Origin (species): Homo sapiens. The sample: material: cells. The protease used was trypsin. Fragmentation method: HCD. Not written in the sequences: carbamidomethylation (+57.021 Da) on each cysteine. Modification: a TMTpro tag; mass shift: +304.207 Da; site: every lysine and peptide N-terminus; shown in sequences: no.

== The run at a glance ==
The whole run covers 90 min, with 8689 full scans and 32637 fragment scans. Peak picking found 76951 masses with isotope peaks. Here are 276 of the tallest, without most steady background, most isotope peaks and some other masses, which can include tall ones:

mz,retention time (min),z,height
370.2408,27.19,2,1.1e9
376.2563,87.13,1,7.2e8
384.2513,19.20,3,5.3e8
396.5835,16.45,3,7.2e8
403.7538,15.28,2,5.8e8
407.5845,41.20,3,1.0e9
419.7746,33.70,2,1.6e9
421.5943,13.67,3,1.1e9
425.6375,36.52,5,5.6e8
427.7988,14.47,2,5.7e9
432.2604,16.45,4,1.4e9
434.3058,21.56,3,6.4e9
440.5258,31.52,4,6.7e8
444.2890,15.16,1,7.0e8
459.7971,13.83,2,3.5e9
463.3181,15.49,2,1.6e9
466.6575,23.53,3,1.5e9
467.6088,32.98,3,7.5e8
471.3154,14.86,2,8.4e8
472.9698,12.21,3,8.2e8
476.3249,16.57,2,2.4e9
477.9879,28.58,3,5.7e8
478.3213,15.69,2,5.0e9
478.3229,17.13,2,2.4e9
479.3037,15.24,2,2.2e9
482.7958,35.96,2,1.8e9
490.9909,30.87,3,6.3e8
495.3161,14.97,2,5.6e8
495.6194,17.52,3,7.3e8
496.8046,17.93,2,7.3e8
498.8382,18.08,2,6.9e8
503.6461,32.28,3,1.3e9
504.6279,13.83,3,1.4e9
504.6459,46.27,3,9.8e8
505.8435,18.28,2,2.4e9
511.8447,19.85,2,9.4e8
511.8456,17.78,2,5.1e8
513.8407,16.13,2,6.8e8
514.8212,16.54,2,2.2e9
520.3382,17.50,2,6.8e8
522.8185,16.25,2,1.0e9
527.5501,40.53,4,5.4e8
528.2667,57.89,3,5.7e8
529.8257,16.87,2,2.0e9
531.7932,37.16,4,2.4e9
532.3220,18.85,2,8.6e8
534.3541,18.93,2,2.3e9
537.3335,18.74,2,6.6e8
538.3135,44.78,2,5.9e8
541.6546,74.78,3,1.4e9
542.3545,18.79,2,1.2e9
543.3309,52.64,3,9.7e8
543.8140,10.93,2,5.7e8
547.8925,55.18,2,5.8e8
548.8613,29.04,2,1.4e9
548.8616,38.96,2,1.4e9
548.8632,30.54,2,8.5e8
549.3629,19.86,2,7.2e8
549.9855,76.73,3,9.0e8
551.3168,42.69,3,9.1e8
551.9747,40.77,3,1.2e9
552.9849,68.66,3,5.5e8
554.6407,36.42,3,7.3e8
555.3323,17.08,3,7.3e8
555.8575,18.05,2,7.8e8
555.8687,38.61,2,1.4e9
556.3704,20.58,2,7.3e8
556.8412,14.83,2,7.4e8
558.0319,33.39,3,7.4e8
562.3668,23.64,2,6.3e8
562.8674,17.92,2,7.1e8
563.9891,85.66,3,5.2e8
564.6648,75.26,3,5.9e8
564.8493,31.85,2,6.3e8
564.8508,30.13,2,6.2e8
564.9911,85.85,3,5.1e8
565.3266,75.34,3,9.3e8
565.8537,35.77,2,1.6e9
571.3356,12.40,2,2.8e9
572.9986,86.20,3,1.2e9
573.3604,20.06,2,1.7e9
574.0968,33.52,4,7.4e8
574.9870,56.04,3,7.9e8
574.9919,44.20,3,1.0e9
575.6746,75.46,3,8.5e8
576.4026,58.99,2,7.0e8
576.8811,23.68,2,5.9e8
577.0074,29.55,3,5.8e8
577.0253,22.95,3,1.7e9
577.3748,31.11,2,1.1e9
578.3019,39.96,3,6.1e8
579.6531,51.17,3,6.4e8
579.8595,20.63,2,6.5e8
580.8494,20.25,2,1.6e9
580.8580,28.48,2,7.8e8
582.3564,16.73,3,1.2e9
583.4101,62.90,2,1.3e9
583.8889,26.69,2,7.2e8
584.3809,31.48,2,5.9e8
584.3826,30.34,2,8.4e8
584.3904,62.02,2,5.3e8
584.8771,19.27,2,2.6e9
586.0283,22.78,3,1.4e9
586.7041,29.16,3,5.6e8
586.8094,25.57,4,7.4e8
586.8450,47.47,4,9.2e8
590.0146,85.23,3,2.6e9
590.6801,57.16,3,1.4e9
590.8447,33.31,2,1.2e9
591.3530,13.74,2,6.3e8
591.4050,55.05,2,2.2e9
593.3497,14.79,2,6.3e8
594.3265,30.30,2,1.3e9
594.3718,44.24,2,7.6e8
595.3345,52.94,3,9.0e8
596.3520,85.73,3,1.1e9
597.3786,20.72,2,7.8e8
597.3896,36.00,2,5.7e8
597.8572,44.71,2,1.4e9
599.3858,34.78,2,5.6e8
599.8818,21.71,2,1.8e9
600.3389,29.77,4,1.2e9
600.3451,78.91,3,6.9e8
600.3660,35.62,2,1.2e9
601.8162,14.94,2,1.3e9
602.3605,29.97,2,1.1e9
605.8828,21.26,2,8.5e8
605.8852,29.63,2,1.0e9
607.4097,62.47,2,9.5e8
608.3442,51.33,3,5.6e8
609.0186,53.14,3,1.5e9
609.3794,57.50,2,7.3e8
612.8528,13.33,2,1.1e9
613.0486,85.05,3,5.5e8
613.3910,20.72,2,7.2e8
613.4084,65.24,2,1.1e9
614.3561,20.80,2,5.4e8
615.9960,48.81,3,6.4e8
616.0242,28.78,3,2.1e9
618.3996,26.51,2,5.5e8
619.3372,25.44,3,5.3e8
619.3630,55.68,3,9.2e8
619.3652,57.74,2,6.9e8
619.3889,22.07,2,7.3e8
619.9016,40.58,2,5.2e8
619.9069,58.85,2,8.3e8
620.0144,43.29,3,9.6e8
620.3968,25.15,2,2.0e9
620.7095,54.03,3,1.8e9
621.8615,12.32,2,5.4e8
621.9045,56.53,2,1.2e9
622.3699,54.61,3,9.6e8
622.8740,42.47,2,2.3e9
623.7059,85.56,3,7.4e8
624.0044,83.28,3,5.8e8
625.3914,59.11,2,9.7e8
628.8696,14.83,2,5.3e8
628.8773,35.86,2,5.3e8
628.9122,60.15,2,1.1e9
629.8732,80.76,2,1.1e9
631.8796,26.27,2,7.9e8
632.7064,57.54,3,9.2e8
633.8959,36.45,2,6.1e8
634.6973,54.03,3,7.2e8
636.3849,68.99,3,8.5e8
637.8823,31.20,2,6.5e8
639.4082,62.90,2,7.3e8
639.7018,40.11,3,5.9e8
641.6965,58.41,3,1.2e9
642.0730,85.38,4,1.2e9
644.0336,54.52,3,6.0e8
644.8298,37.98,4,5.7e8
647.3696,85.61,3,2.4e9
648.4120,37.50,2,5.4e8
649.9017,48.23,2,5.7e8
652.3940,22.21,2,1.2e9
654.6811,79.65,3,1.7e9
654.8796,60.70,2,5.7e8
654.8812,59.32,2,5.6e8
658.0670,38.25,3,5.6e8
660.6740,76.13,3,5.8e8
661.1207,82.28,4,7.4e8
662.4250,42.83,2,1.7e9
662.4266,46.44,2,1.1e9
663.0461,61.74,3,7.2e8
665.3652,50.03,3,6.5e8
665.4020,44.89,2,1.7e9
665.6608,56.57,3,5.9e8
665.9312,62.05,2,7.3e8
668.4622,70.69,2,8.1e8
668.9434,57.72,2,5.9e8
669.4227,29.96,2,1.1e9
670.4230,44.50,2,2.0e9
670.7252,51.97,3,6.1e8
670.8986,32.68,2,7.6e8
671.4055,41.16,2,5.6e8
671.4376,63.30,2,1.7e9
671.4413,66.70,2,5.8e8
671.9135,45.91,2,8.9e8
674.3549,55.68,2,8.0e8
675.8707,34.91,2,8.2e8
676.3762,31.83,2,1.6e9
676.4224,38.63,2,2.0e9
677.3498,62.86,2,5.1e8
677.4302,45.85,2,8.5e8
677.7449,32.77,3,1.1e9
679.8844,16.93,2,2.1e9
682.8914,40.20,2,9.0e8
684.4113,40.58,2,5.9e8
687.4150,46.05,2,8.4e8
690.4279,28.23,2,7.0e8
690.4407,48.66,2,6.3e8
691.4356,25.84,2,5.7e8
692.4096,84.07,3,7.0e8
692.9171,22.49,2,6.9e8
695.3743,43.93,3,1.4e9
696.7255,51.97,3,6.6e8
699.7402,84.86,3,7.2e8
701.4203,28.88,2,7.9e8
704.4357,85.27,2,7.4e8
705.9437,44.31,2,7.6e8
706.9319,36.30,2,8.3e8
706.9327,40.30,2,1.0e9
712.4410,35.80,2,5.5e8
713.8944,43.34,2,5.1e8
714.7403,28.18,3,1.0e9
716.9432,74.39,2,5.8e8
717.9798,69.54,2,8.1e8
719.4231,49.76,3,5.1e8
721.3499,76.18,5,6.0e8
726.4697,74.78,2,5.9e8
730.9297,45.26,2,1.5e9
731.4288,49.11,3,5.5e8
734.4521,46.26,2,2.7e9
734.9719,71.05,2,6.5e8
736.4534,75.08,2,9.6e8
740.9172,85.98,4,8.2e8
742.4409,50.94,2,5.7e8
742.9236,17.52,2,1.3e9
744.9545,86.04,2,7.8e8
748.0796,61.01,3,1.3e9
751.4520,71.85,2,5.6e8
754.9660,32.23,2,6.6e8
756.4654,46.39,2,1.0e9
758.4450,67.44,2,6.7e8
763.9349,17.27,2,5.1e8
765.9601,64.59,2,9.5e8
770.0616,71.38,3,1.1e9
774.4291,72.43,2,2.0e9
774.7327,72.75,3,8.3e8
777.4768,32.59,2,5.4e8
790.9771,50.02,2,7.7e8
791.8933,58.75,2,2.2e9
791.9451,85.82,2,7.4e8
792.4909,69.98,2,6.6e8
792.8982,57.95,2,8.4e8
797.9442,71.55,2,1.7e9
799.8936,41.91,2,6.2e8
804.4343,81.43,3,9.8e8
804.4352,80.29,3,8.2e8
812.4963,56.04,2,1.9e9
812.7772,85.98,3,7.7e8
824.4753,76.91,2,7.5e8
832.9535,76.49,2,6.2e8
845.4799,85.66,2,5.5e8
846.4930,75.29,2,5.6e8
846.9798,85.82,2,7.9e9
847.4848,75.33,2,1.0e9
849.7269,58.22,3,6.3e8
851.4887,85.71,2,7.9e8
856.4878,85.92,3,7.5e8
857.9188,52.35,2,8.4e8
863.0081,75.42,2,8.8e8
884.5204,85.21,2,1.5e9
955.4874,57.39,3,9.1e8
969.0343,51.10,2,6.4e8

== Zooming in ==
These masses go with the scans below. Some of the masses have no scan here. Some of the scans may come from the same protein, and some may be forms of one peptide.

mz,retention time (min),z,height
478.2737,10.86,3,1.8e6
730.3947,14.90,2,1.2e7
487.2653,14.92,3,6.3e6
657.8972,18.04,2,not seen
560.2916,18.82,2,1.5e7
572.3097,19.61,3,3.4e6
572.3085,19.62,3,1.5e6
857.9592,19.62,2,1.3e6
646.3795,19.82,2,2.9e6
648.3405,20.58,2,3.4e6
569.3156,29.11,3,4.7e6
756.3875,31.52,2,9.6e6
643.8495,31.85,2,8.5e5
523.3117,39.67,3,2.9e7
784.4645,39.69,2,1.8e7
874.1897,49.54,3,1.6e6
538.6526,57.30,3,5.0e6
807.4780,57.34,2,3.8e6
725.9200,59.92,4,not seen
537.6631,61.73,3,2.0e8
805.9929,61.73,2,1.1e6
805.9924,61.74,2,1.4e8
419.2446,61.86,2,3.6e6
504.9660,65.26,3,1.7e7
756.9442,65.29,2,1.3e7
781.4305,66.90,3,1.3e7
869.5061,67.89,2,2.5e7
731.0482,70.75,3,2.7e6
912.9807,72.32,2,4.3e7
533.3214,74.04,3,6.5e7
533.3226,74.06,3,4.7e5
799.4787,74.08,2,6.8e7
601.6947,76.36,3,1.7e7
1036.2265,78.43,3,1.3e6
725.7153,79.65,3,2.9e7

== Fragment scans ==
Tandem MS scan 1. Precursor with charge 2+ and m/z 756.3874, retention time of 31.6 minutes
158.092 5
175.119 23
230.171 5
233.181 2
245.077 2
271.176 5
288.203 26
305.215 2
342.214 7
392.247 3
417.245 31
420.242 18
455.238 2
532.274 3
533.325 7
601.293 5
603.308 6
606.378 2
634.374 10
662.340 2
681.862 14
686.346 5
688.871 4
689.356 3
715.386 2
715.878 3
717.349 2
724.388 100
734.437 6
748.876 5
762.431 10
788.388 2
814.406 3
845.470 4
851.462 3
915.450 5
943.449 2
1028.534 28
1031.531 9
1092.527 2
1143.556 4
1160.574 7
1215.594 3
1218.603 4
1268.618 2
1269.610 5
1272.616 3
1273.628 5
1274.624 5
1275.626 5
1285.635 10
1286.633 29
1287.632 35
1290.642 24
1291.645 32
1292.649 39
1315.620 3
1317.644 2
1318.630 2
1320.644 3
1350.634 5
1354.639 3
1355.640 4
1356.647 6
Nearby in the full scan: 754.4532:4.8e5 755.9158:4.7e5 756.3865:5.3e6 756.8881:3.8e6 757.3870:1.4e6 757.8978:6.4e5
Labelled peaks:
158.092 y1-NH3+
175.119 y1+
271.176 y2-NH3+
288.203 y2+
305.215 whole tag
392.247 a1+
417.245 y3+
420.242 b1+
532.274 y4+
533.325 b2+
603.308 y5+
606.378 a3+
634.374 b3+
686.346 y6-CH4SO+
724.388 prec-CH4SO++
734.437 a4+
762.431 b4+
814.406 y7-CH4SO+
845.470 b5-CH4SO+
915.450 y8-CH4SO+
1028.534 y9-CH4SO+
1031.531 b7-CH4SO+
1092.527 y9+
1160.574 b8-CH4SO+
ID: DLTQM(ox)ADELR
Confidence: 99%

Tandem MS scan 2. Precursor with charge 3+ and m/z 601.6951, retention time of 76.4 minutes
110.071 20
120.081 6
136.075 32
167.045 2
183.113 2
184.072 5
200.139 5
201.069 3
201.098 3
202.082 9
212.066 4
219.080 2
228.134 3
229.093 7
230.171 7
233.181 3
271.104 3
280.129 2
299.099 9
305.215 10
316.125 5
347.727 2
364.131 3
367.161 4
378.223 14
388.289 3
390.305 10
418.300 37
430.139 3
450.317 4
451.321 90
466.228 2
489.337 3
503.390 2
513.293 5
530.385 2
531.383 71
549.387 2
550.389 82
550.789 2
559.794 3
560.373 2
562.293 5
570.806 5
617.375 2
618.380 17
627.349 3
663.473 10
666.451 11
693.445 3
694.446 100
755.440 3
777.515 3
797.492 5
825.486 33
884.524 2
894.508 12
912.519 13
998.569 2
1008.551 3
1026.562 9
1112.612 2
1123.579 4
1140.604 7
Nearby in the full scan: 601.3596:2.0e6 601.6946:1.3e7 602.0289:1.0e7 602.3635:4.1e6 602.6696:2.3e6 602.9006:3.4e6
Labelled peaks:
136.075 Imm-Y
184.072 internal SN-H2O
200.139 internal NL-CO
201.069 internal MS-H2O
201.098 internal NN-CO
202.082 internal SN
219.080 internal MS
228.134 internal NL
229.093 internal NN
305.215 whole tag
316.125 internal SNN
390.305 a1+
418.300 b1+
451.321 y1+
503.390 a2+
531.383 b2+
550.389 y2+
663.473 y3+
666.451 a3+
694.446 b3+
777.515 y4+
797.492 a4+
825.486 b4+
884.524 a5+
894.508 b5-H2O+
912.519 b5+
998.569 a6+
1008.551 b6-H2O+
1026.562 b6+
1112.612 a7+
1123.579 b7-NH3+
1140.604 b7+
ID: ILYMSNNLVK
Confidence: 99%

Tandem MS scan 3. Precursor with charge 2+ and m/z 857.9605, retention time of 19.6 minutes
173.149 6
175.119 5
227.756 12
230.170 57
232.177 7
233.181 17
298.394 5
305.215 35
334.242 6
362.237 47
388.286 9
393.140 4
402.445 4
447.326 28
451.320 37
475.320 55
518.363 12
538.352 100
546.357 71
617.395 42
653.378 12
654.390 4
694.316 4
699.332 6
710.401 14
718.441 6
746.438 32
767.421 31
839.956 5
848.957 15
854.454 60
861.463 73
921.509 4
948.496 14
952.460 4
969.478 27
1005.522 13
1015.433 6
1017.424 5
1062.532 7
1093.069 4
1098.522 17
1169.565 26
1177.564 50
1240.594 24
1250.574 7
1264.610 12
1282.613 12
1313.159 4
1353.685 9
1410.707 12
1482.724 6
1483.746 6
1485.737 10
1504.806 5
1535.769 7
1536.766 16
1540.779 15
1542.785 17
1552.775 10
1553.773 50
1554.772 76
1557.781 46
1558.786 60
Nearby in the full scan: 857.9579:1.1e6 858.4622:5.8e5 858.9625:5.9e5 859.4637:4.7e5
Labelled peaks:
305.215 whole tag
334.242 a1+
362.237 b1+
447.326 a2+
451.320 y1+
475.320 b2+
518.363 a3+
538.352 y2+
546.357 b3+
617.395 b4+
653.378 y3+
710.401 y4+
718.441 a5+
746.438 b5+
767.421 y5+
848.957 prec-H2O++
854.454 y6+
861.463 b6+
948.496 b7+
952.460 y7-NH3+
969.478 y7+
1005.522 b8+
1062.532 b9+
1098.522 y8+
1169.565 y9+
1177.564 b10+
1240.594 y10+
1264.610 b11+
1353.685 y11+
ID: GLAAEDSGGDSK
Confidence: 99%

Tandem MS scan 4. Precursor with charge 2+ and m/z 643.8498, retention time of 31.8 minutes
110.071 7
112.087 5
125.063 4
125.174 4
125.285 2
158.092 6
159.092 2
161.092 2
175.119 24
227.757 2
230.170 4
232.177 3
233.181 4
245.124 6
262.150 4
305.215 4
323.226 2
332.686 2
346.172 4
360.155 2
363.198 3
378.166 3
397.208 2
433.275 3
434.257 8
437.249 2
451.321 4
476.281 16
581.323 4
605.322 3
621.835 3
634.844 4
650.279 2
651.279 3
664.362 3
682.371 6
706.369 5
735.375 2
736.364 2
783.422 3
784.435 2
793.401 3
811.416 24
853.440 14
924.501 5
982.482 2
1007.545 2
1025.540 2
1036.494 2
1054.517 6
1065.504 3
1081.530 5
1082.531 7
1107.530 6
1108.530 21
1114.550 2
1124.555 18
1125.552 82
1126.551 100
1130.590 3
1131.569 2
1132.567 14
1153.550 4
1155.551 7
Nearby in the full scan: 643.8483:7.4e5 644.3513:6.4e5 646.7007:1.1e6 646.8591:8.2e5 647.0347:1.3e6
Labelled peaks:
112.087 Imm-R-NH3
158.092 y1-NH3+
175.119 y1+
245.124 y2-NH3+
262.150 y2+
305.215 whole tag
346.172 y3-NH3+
360.155 internal FTE-H2O
363.198 y3+
378.166 internal FTE
434.257 b1+
476.281 y4+
581.323 b2+
605.322 y5+
634.844 prec-H2O++
664.362 b3-H2O+
682.371 b3+
706.369 y6+
783.422 a4+
793.401 b4-H2O+
811.416 b4+
853.440 y7+
924.501 b5+
1007.545 b6-H2O+
1025.540 b6+
ID: EFTEITSR
Confidence: 99%

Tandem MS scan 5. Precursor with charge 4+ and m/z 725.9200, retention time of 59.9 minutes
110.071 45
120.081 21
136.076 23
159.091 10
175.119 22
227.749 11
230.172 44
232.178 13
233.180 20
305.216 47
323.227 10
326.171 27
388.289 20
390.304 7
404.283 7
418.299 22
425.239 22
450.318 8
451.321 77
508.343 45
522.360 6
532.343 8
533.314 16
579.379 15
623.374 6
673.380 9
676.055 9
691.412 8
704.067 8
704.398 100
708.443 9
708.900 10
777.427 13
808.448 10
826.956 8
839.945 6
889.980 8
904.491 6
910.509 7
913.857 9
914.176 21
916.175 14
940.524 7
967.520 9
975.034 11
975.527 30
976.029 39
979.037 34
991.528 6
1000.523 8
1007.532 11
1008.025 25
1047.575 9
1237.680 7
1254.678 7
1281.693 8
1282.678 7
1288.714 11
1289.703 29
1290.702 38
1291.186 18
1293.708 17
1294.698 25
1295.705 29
Labelled peaks: nothing assigned
ID: none found

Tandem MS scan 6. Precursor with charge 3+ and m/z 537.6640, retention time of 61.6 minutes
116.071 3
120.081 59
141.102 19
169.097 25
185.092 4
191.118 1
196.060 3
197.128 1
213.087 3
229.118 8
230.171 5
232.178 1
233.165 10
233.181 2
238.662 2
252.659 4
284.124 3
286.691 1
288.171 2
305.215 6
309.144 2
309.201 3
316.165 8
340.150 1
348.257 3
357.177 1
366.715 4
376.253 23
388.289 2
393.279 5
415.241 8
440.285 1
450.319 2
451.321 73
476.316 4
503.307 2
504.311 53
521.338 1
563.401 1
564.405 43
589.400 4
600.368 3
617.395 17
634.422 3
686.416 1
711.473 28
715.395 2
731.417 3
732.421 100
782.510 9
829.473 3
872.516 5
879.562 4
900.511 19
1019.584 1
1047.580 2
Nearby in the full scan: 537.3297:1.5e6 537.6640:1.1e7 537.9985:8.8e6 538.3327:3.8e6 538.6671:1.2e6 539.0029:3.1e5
Labelled peaks:
120.081 Imm-F
141.102 internal PA-CO
169.097 internal PA
185.092 internal DP-CO
213.087 internal DP
229.118 internal LD
284.124 internal DPA
305.215 whole tag
316.165 internal PAF
348.257 a1+
357.177 internal QLD
376.253 b1+
440.285 y5++
451.321 y1+
476.316 a2+
504.311 b2+
564.405 y2+
589.400 a3+
600.368 b3-NH3+
617.395 b3+
711.473 y3+
715.395 b4-NH3+
732.421 b4+
782.510 y4+
829.473 b5+
872.516 a6+
879.562 y5+
900.511 b6+
1019.584 a7+
1047.580 b7+
ID: AQLDPAFIK
Confidence: 99%

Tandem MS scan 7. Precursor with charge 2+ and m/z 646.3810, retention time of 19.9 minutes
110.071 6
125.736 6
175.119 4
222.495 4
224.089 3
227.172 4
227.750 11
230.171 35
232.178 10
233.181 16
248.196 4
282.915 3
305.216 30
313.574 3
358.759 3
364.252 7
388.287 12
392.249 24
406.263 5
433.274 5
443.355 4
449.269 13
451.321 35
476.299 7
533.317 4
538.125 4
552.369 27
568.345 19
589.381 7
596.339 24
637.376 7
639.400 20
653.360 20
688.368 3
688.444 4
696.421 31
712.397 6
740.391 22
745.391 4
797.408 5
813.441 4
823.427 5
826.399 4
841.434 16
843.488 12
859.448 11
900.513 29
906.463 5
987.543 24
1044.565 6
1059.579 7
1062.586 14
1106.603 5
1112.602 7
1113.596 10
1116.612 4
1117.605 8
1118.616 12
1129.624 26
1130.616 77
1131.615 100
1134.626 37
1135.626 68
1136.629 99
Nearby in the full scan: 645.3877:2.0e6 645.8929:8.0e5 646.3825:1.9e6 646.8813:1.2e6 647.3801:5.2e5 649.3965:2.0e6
Labelled peaks:
305.216 whole tag
364.252 a1+
392.249 b1+
449.269 b2+
451.321 y1+
552.369 y2+
568.345 a3+
596.339 b3+
637.376 prec-H2O++
639.400 y3+
653.360 b4+
696.421 y4+
712.397 a5+
740.391 b5+
813.441 a6+
823.427 b6-H2O+
841.434 b6+
843.488 y5+
900.513 y6+
ID: SGFGSTK
Confidence: 99%

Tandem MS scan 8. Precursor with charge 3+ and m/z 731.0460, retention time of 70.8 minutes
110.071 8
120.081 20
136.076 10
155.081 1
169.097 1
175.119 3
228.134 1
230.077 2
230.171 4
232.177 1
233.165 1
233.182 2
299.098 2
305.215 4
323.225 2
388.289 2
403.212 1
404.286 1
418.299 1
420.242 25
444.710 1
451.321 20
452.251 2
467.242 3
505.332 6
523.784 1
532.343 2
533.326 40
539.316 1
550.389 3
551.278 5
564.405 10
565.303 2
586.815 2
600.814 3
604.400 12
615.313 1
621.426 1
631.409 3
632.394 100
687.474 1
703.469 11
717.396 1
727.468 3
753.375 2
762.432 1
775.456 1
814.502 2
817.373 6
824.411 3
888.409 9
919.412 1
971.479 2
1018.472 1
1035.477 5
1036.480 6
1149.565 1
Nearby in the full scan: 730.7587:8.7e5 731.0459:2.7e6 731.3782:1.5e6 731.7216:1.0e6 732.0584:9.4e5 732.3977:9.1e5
Labelled peaks:
120.081 Imm-F
136.076 Imm-Y
305.215 whole tag
451.321 y1+
452.251 b1+
564.405 y2+
615.313 b2+
727.468 y3+
753.375 b4-CH4SO+
814.502 y4+
817.373 b4+
824.411 b5-CH4SO+
888.409 b5+
971.479 b6-CH4SO+
1035.477 b6+
1036.480 b6+ isotope
ID: M(ox)YSDAFLNDSYLK
Confidence: 99%

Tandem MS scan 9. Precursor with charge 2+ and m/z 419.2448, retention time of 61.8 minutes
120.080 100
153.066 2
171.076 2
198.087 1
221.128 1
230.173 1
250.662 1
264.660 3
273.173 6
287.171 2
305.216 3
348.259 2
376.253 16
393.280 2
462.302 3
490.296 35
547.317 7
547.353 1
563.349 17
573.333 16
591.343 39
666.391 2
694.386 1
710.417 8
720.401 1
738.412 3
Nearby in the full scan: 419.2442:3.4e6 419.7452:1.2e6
Labelled peaks: nothing assigned
ID: unidentified

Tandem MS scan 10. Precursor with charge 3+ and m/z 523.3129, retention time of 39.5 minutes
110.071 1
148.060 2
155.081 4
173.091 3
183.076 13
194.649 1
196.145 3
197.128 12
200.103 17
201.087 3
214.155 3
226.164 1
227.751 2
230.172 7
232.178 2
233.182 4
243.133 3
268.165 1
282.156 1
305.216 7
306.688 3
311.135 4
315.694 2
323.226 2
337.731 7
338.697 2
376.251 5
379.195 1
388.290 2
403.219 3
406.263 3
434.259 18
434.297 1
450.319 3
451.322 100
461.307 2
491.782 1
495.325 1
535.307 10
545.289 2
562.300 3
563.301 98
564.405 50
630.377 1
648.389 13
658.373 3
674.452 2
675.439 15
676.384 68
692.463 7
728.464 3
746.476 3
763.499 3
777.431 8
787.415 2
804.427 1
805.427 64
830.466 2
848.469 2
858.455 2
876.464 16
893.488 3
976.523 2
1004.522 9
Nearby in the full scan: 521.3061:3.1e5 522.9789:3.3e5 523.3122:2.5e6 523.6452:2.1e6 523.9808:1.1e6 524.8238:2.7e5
Labelled peaks:
173.091 internal EA-CO
183.076 internal EA-H2O
200.103 internal AQ
201.087 internal EA
226.164 y1++
243.133 internal EI
305.216 whole tag
406.263 a1+
434.259 b1+
434.297 y1-NH3+
451.322 y1+
535.307 a2+
545.289 b2-H2O+
563.301 b2+
564.405 y2+
648.389 a3+
658.373 b3-H2O+
674.452 y3-H2O+
675.439 y3-NH3+
676.384 b3+
692.463 y3+
746.476 y4-NH3+
763.499 y4+
777.431 a4+
787.415 b4-H2O+
805.427 b4+
848.469 a5+
858.455 b5-H2O+
876.464 b5+
976.523 a6+
1004.522 b6+
ID: EEIEAQIK
Confidence: 85%
Not ruled out: EELEAQLK, probability 10%
These differ only by I and L, which have the same mass.

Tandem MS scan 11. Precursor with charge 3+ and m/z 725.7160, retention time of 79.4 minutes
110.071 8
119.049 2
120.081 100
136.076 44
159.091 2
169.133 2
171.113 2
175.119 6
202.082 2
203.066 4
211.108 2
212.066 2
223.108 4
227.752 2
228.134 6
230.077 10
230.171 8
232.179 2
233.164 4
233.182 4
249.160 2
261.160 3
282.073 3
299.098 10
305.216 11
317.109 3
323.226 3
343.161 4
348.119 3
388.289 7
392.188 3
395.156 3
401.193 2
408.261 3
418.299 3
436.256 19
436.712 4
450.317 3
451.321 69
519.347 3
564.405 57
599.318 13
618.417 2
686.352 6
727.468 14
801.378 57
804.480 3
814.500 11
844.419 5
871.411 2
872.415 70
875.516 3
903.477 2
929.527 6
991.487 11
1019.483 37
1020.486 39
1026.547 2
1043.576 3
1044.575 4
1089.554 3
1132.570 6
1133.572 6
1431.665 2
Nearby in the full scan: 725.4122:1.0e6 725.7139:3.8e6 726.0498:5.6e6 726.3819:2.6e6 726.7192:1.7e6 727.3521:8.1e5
Compared with scan 8, the neutral mass is about 15.99 Da lighter. Shared peaks include scan 8's y1+, y2+, y3+ and y4+. Shifted by that mass: scan 8's b1+ to 436.256, b2+ to 599.318, b4+ to 801.378, b5+ to 872.415, b6+ to 1019.483.
Labelled peaks:
120.081 Imm-F
136.076 Imm-Y
202.082 internal ND-CO
203.066 internal SD
228.134 internal LN
230.077 internal ND
233.164 internal FL-CO
261.160 internal FL
299.098 internal NDS-H2O
305.216 whole tag
317.109 internal NDS
343.161 internal LND
408.261 a1+
436.256 b1+
451.321 y1+
564.405 y2+
599.318 b2+
686.352 b3+
727.468 y3+
801.378 b4+
814.500 y4+
844.419 a5+
872.415 b5+
929.527 y5+
991.487 a6+
1019.483 b6+
1020.486 b6+ isotope
1026.547 y6-NH3+
1043.576 y6+
1044.575 y6+ isotope
1132.570 b7+
1133.572 b7+ isotope
ID: MYSDAFLNDSYLK
Confidence: 99%

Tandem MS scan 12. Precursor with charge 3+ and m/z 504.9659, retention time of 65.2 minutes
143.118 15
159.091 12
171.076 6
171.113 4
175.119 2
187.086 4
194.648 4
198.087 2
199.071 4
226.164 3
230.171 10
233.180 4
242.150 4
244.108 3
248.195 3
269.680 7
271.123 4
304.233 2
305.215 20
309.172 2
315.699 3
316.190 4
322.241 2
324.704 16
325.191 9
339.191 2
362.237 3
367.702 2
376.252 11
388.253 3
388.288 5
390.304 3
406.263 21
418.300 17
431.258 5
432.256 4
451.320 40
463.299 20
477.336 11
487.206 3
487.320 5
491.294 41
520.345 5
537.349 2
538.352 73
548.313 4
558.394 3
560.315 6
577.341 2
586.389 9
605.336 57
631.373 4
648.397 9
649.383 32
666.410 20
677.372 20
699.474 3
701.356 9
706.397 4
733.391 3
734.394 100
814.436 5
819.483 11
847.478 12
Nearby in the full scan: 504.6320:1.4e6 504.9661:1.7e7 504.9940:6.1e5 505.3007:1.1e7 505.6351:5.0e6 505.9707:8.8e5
Labelled peaks:
143.118 internal GL-CO
159.091 Imm-W
171.113 internal GL
226.164 y1++
242.150 internal LQ
244.108 internal WG
269.680 y2++
305.215 whole tag
324.704 y3-H2O++
451.320 y1+
463.299 a1+
491.294 b1+
520.345 y2-H2O+
538.352 y2+
648.397 y3-H2O+
649.383 a2+
666.410 y3+
677.372 b2+
706.397 a3+
734.394 b3+
819.483 y5-NH3+
847.478 b4+
ID: WWGLQSK
Confidence: 99%

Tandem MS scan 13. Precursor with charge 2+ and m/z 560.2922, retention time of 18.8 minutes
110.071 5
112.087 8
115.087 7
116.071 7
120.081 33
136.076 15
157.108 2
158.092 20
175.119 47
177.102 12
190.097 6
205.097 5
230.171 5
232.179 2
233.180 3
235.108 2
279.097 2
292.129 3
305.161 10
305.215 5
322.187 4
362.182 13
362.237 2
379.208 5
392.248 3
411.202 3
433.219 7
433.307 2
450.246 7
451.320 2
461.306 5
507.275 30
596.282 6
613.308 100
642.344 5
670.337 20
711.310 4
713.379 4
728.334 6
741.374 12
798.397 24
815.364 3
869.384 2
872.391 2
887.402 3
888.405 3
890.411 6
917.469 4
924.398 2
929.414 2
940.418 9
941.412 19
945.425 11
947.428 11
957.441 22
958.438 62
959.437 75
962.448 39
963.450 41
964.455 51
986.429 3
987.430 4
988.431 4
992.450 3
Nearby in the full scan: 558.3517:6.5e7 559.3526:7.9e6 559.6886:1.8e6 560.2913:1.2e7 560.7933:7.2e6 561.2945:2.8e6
Labelled peaks:
112.087 Imm-R-NH3
120.081 Imm-F
136.076 Imm-Y
157.108 y1-H2O+
158.092 y1-NH3+
175.119 y1+
177.102 internal GF-CO
205.097 internal GF
235.108 internal YA
279.097 internal DY
292.129 internal YAG
305.161 y2-NH3+
305.215 whole tag
322.187 y2+
362.182 y3-NH3+
379.208 y3+
392.248 b1+
433.219 y4-NH3+
450.246 y4+
507.275 b2+
596.282 y5-NH3+
613.308 y5+
642.344 a3+
670.337 b3+
711.310 y6-NH3+
713.379 a4+
728.334 y6+
741.374 b4+
798.397 b5+
ID: SDYAGFR
Confidence: 99%

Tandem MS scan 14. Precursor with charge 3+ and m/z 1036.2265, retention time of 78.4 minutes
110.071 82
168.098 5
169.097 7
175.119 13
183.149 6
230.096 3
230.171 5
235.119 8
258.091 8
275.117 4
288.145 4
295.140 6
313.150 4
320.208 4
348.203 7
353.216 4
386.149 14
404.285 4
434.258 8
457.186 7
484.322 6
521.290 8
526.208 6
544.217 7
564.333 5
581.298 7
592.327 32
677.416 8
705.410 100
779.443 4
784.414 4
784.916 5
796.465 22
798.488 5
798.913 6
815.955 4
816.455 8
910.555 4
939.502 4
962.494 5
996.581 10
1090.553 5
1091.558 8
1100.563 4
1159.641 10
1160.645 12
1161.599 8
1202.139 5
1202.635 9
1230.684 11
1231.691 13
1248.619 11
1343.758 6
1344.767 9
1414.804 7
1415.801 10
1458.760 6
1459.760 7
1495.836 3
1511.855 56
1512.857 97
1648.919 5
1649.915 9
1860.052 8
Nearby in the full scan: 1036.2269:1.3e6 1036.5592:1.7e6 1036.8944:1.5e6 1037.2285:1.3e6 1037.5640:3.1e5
Labelled peaks:
110.071 Imm-H
169.097 internal PA
175.119 y1+
230.096 internal PC-CO
235.119 internal HP
258.091 internal PC
295.140 internal PQS-H2O
313.150 internal PQS
348.203 internal PLH
353.216 internal PALA
386.149 internal PCQ
434.258 b1+
457.186 internal PCQA
484.322 y4+
521.290 b2+
544.217 internal PCQAS
564.333 a3+
592.327 b3+
677.416 a4+
705.410 b4+
779.443 y7-NH3+
796.465 y7+
815.955 y15-H2O++
816.455 y15-NH3++
962.494 b6+
996.581 y9+
1090.553 b7+
1159.641 y10+
1160.645 y10+ isotope
1161.599 b8+
1230.684 y11+
1231.691 y11+ isotope
1248.619 b9+
1343.758 y12+
1344.767 y12+ isotope
1414.804 y13+
1415.801 y13+ isotope
1458.760 b11+
1459.760 b11+ isotope
1511.855 y14+
1512.857 y14+ isotope
1648.919 y15+
1649.915 y15+ isotope
ID: ESALPCQASPLHPALAYSLPQSPIVR
Confidence: 99%

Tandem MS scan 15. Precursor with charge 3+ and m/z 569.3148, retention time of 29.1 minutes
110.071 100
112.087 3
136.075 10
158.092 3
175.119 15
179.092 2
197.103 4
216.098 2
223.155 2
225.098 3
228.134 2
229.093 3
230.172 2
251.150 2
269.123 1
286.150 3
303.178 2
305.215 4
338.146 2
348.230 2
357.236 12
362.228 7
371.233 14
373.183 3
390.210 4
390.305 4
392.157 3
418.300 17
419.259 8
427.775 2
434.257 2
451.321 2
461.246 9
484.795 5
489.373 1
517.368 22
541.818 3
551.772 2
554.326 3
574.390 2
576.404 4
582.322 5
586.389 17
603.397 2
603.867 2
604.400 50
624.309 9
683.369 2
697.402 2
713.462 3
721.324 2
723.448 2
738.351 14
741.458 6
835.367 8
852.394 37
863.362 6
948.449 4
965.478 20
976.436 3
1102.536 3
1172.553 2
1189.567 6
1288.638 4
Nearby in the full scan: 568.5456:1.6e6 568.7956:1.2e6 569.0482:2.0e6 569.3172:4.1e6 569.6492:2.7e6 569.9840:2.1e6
Labelled peaks:
110.071 Imm-H
112.087 Imm-R-NH3
136.075 Imm-Y
158.092 y1-NH3+
175.119 y1+
197.103 internal SH-CO
216.098 internal SQ
223.155 internal HL-CO
225.098 internal SH
228.134 internal LN
229.093 internal NN
251.150 internal HL
286.150 y2-NH3+
303.178 y2+
305.215 whole tag
362.228 b4-H2O++
371.233 b4++
373.183 y3-NH3+
390.210 y3+
390.305 a1+
392.157 internal NNY
418.300 b1+
427.775 b5++
461.246 y4+
484.795 b6++
489.373 a2+
517.368 b2+
541.818 b7++
551.772 y9++
576.404 a3+
586.389 b3-H2O+
604.400 b3+
624.309 y5+
713.462 a4+
721.324 y6-NH3+
723.448 b4-H2O+
738.351 y6+
741.458 b4+
835.367 y7-NH3+
852.394 y7+
948.449 y8-NH3+
965.478 y8+
1102.536 y9+
1172.553 y10-NH3+
1189.567 y10+
1288.638 y11+
ID: LVSHLNNYASQR
Confidence: 99%

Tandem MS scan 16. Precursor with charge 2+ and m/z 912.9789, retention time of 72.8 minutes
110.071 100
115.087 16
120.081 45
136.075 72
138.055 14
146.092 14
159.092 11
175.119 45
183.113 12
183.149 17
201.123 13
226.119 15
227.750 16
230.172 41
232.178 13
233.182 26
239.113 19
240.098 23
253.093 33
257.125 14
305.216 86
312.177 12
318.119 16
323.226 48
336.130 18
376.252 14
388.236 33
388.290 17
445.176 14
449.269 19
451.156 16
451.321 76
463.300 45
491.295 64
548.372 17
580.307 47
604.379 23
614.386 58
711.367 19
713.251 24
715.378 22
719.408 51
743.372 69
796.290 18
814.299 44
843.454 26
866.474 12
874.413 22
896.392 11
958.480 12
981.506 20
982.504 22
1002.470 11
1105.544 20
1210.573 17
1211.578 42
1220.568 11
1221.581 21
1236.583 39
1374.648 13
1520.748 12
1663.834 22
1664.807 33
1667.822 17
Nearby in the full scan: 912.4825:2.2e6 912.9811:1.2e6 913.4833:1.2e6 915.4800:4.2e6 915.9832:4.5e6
Labelled peaks:
120.081 Imm-F
136.075 Imm-Y
159.092 Imm-W
305.216 whole tag
451.321 y1+
463.300 a1+
491.295 b1+
614.386 y2+
719.408 b3+
866.474 b4+
1211.578 b7+
1374.648 b8+
ID: WDLFACNYK
Confidence: 55%
Not ruled out: WLDFACNYK, probability 15%; other, probability 30%
These differ by one swap of neighbours.

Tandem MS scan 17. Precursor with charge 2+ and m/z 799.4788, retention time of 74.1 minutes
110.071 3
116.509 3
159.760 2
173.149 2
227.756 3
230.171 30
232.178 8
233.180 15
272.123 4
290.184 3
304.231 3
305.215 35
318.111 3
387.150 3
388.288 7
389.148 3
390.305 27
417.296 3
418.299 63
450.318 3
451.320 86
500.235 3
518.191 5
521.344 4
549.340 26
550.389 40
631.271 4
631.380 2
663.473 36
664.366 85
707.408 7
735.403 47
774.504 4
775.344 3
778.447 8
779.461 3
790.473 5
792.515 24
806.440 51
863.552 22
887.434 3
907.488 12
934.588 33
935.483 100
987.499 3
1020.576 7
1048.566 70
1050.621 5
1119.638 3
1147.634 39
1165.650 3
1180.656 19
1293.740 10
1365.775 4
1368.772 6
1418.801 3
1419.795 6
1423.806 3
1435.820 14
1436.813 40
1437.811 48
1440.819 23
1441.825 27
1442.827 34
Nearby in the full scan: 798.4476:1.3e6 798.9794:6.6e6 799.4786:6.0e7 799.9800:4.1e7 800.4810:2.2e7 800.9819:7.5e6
Labelled peaks:
272.123 internal AAE
305.215 whole tag
318.111 internal MDA
387.150 internal DAAE
389.148 internal MDAA
390.305 a1+
418.299 b1+
451.320 y1+
521.344 a2+
549.340 b2+
550.389 y2+
663.473 y3+
664.366 b3+
707.408 a4+
735.403 b4+
774.504 y4-H2O+
778.447 a5+
790.473 prec-H2O++
792.515 y4+
806.440 b5+
863.552 y5+
907.488 a6+
934.588 y6+
935.483 b6+
1020.576 a7+
1048.566 b7+
1119.638 a8+
1147.634 b8+
1180.656 y8+
ID: LMDAAELVK
Confidence: 99%

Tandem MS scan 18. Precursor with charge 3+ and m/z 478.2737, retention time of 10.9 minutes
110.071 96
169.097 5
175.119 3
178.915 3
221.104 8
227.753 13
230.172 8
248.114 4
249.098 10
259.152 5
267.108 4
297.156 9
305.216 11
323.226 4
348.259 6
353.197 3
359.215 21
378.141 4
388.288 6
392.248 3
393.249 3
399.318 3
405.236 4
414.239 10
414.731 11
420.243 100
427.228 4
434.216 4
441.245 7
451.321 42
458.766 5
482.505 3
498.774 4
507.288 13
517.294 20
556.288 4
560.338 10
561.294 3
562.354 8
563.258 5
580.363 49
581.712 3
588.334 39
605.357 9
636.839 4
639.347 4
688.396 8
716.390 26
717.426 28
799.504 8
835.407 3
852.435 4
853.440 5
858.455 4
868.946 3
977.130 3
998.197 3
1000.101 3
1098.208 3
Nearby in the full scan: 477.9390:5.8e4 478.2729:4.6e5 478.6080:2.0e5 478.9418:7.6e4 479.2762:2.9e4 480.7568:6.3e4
Labelled peaks:
110.071 Imm-H
169.097 internal PA
249.098 internal HE-H2O
267.108 internal HE
297.156 internal PAQ
305.216 whole tag
359.215 y3++
392.248 a1+
414.239 y4-H2O++
414.731 y4-NH3++
420.243 b1+
427.228 b5++
434.216 internal PAQH
451.321 y1+
458.766 y5++
498.774 y6-NH3++
507.288 y6++
517.294 b2+
560.338 a3+
562.354 y2-H2O+
563.258 internal PAQHE
580.363 y2+
588.334 b3+
688.396 a4+
716.390 b4+
717.426 y3+
853.440 b5+
ID: DPAQHEK
Confidence: 99%

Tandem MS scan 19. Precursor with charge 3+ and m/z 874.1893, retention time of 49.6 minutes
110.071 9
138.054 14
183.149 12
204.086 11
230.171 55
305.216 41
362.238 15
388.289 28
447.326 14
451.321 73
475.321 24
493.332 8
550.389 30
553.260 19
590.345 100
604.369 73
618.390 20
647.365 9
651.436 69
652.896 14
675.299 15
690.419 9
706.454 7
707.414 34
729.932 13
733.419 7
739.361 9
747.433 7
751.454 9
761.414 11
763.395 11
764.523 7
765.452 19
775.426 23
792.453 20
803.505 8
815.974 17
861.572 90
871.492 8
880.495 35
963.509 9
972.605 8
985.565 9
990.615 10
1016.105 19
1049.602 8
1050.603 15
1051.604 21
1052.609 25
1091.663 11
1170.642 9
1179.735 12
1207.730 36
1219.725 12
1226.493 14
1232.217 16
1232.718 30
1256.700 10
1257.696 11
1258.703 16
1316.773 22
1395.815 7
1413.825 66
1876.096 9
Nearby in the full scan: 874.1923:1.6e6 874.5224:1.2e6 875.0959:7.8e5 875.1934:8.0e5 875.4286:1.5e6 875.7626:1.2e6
Labelled peaks:
305.216 whole tag
362.238 b1+
447.326 a2+
451.321 y1+
475.321 b2+
550.389 y2+
553.260 internal PPGATE
590.345 b3+
604.369 b6++
618.390 internal GQK
647.365 b4+
651.436 y3+
652.896 b7++
707.414 y11++
729.932 b9++
733.419 internal N(deam)GQK
747.433 a5+
764.523 y4+
765.452 b10++
775.426 b5+
815.974 b11++
861.572 y5+
871.492 b12-H2O++
880.495 b12++
972.605 y6-H2O+
985.565 b14++
990.615 y6+
1016.105 y14++
1091.663 y7+
1179.735 a6+
1207.730 b6+
1219.725 y9+
1316.773 y10+
1395.815 y11-H2O+
1413.825 y11+
ID: GLN(deam)GQKPPGATEPITVK
Confidence: 99%

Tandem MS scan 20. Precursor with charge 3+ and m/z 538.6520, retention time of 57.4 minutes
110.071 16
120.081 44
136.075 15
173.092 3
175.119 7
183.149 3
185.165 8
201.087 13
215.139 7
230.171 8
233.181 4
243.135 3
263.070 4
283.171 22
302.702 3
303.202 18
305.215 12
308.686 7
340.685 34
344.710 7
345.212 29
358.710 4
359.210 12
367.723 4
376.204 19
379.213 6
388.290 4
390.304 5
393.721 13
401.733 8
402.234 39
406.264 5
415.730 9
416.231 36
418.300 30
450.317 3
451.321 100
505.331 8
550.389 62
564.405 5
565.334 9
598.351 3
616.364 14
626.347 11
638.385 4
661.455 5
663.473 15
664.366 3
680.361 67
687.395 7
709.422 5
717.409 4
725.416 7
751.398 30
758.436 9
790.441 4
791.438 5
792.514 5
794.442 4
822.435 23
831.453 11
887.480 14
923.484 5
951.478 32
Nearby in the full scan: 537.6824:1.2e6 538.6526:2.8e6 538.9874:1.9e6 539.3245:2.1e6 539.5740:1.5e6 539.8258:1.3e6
Relative to scan 17, this peptide measures about 15.99 Da heavier. Shared peaks include that scan's b1+, y1+, y2+, y3+ and y4+. Moved by the same mass: scan 17's b2+ to 565.334, b3+ to 680.361, b4+ to 751.398, b5+ to 822.435, b6+ to 951.478.
Labelled peaks:
173.092 internal AE-CO
201.087 internal AE
215.139 internal EL-CO
243.135 internal EL
263.070 internal M(ox)D
305.215 whole tag
390.304 a1+
418.300 b1+
451.321 y1+
550.389 y2+
565.334 b2+
616.364 b3-CH4SO+
663.473 y3+
680.361 b3+
687.395 b4-CH4SO+
751.398 b4+
758.436 b5-CH4SO+
792.514 y4+
794.442 a5+
822.435 b5+
887.480 b6-CH4SO+
923.484 a6+
951.478 b6+
ID: LM(ox)DAAELVK
Confidence: 99%

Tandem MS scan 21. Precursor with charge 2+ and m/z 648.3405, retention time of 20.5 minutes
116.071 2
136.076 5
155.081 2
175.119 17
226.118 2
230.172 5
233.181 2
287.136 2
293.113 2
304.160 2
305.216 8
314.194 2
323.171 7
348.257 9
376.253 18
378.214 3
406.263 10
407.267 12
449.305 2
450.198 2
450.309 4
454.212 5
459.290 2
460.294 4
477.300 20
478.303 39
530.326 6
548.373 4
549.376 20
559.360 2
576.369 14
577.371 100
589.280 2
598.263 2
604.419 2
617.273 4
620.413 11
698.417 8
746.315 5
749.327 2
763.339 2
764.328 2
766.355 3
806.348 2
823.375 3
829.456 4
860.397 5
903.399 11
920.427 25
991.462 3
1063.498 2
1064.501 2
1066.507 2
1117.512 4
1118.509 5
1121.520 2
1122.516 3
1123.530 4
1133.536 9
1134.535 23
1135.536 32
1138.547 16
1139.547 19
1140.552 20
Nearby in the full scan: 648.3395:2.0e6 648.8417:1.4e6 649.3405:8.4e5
Labelled peaks:
136.076 Imm-Y
175.119 y1+
226.118 internal GPA
287.136 y2-NH3+
304.160 y2+
305.216 whole tag
323.171 internal PGPA
348.257 a1+
376.253 b1+
450.198 y3-NH3+
454.212 internal PGPAM
530.326 b3+
598.263 y4+
617.273 internal PGPAMY
698.417 b5+
749.327 y6-NH3+
766.355 y6+
806.348 y7-NH3+
823.375 y7+
829.456 b6+
903.399 y8-NH3+
920.427 y8+
ID: APGPAMYER
Confidence: 99%

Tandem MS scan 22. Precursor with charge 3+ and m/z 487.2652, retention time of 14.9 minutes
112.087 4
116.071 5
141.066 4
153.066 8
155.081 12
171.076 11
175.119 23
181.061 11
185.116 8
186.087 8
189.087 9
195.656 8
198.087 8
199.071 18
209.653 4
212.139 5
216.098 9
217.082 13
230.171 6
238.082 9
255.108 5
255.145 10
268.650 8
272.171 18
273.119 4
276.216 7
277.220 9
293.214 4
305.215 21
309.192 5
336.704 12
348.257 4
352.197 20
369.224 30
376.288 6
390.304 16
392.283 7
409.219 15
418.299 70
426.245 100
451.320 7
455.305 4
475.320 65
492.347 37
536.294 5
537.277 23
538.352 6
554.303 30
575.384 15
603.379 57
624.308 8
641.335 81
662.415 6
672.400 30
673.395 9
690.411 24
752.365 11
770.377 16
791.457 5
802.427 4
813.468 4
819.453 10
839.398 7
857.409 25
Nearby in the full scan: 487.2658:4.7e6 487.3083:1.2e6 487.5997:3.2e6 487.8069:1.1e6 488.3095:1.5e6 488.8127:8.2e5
Labelled peaks:
112.087 Imm-R-NH3
155.081 internal GP
175.119 y1+
185.116 y3++
186.087 internal GQ
189.087 internal SE-CO
198.087 internal QS-H2O
199.071 internal SE-H2O
216.098 internal QS
217.082 internal SE
255.108 internal GQS-H2O
255.145 y2-NH3+
272.171 y2+
273.119 internal GQS
305.215 whole tag
352.197 y3-NH3+
369.224 y3+
390.304 a1+
409.219 y4-NH3+
418.299 b1+
426.245 y4+
475.320 b2+
537.277 y5-NH3+
554.303 y5+
575.384 a3+
603.379 b3+
624.308 y6-NH3+
641.335 y6+
662.415 a4+
672.400 b4-H2O+
690.411 b4+
752.365 y7-H2O+
770.377 y7+
791.457 a5+
802.427 b5-NH3+
819.453 b5+
839.398 y8-H2O+
857.409 y8+
ID: LGQSESQGPPR
Confidence: 99%

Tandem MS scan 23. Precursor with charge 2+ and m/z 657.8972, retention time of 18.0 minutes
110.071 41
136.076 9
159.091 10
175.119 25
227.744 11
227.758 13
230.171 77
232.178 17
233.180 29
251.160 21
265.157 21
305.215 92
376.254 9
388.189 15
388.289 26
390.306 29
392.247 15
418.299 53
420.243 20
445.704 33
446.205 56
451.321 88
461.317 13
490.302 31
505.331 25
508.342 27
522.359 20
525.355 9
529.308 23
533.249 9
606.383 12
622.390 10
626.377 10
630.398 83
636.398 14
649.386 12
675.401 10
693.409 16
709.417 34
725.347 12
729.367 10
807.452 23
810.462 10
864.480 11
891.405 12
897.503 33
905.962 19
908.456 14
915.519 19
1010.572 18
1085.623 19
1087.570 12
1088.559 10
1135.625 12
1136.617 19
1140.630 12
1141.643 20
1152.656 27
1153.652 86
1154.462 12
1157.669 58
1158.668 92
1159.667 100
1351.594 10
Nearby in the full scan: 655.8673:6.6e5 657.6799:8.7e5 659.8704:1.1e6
Labelled peaks:
305.215 whole tag
390.306 a1+
418.299 b1+
451.321 y1+
505.331 b2+
508.342 y2+
606.383 b3+
622.390 y3+
649.386 prec-NH3++
675.401 b4-H2O+
693.409 b4+
709.417 y4+
807.452 b5+
810.462 y5+
864.480 b6+
897.503 y6+
ID: ISTSNGK
Confidence: 90%
Not ruled out: LSTSNGK, probability 5%
These differ only by I and L, which have the same mass.

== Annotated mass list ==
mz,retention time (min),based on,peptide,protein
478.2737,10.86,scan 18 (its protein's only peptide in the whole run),DPAQHEK,HMG20B (rests on one peptide)
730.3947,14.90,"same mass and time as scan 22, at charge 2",LGQSESQGPPR,PSMD9
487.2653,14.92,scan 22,LGQSESQGPPR,PSMD9
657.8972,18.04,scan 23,ISTSNGK,MTA3 (or a close relative)
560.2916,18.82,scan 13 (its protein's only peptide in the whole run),SDYAGFR,SMCHD1 (rests on one peptide)
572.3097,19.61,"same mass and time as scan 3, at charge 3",GLAAEDSGGDSK,NAA10
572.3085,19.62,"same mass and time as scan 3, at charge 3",GLAAEDSGGDSK,NAA10
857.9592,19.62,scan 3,GLAAEDSGGDSK,NAA10
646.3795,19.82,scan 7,SGFGSTK,ZMAT2 (or a close relative)
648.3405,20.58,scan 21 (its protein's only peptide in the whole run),APGPAMYER,MSANTD2 (rests on one peptide)
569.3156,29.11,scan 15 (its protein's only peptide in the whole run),LVSHLNNYASQR,HEY1 (rests on one peptide)
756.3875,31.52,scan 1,DLTQM(ox)ADELR,NAA10
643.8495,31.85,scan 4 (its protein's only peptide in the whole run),EFTEITSR,SH3YL1 (rests on one peptide)
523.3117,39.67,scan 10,EEIEAQIK,PSMD9 (or a close relative)
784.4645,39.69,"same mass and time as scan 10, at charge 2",EEIEAQIK,PSMD9 (or a close relative)
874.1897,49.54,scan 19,GLN(deam)GQKPPGATEPITVK,ELAVL2
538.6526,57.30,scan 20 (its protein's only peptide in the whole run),LM(ox)DAAELVK,CWF19L1 (rests on one peptide)
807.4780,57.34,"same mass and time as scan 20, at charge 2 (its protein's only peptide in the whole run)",LM(ox)DAAELVK,CWF19L1 (rests on one peptide)
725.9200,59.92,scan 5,not assigned,-
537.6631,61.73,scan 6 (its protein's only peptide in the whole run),AQLDPAFIK,MPST (rests on one peptide)
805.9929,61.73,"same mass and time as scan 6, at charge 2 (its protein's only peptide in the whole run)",AQLDPAFIK,MPST (rests on one peptide)
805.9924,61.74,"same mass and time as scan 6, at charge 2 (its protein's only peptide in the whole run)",AQLDPAFIK,MPST (rests on one peptide)
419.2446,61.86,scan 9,not assigned,-
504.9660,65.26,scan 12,WWGLQSK,PITPNB
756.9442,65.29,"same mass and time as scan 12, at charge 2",WWGLQSK,PITPNB
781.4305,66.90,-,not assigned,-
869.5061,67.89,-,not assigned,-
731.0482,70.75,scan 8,M(ox)YSDAFLNDSYLK,STAG2 (or a close relative)
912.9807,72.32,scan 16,WDLFACNYK (uncertain),"STAG2, if the peptide is right"
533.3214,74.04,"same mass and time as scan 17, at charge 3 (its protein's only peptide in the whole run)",LMDAAELVK,CWF19L1 (rests on one peptide)
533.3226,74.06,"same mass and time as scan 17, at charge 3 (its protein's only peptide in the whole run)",LMDAAELVK,CWF19L1 (rests on one peptide)
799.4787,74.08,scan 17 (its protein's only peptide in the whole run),LMDAAELVK,CWF19L1 (rests on one peptide)
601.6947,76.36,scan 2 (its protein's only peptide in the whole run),ILYMSNNLVK,DNAL1 (rests on one peptide)
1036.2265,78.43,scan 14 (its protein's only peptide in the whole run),ESALPCQASPLHPALAYSLPQSPIVR,GLMP (rests on one peptide)
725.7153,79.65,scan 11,MYSDAFLNDSYLK,STAG2 (or a close relative)

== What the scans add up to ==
- Scans 1 and 3: 2 peptides of N-alpha-acetyltransferase 10 (NAA10, P41227). These scans cover residues 150-159 and 199-210 of its 235 residues.
- Scans 10 and 22: 2 peptides of 26S proteasome non-ATPase regulatory subunit 9 (PSMD9, O00233). These scans cover residues 31-38 and 124-134 of its 223 residues. 1 of the peptides could also come from a close relative.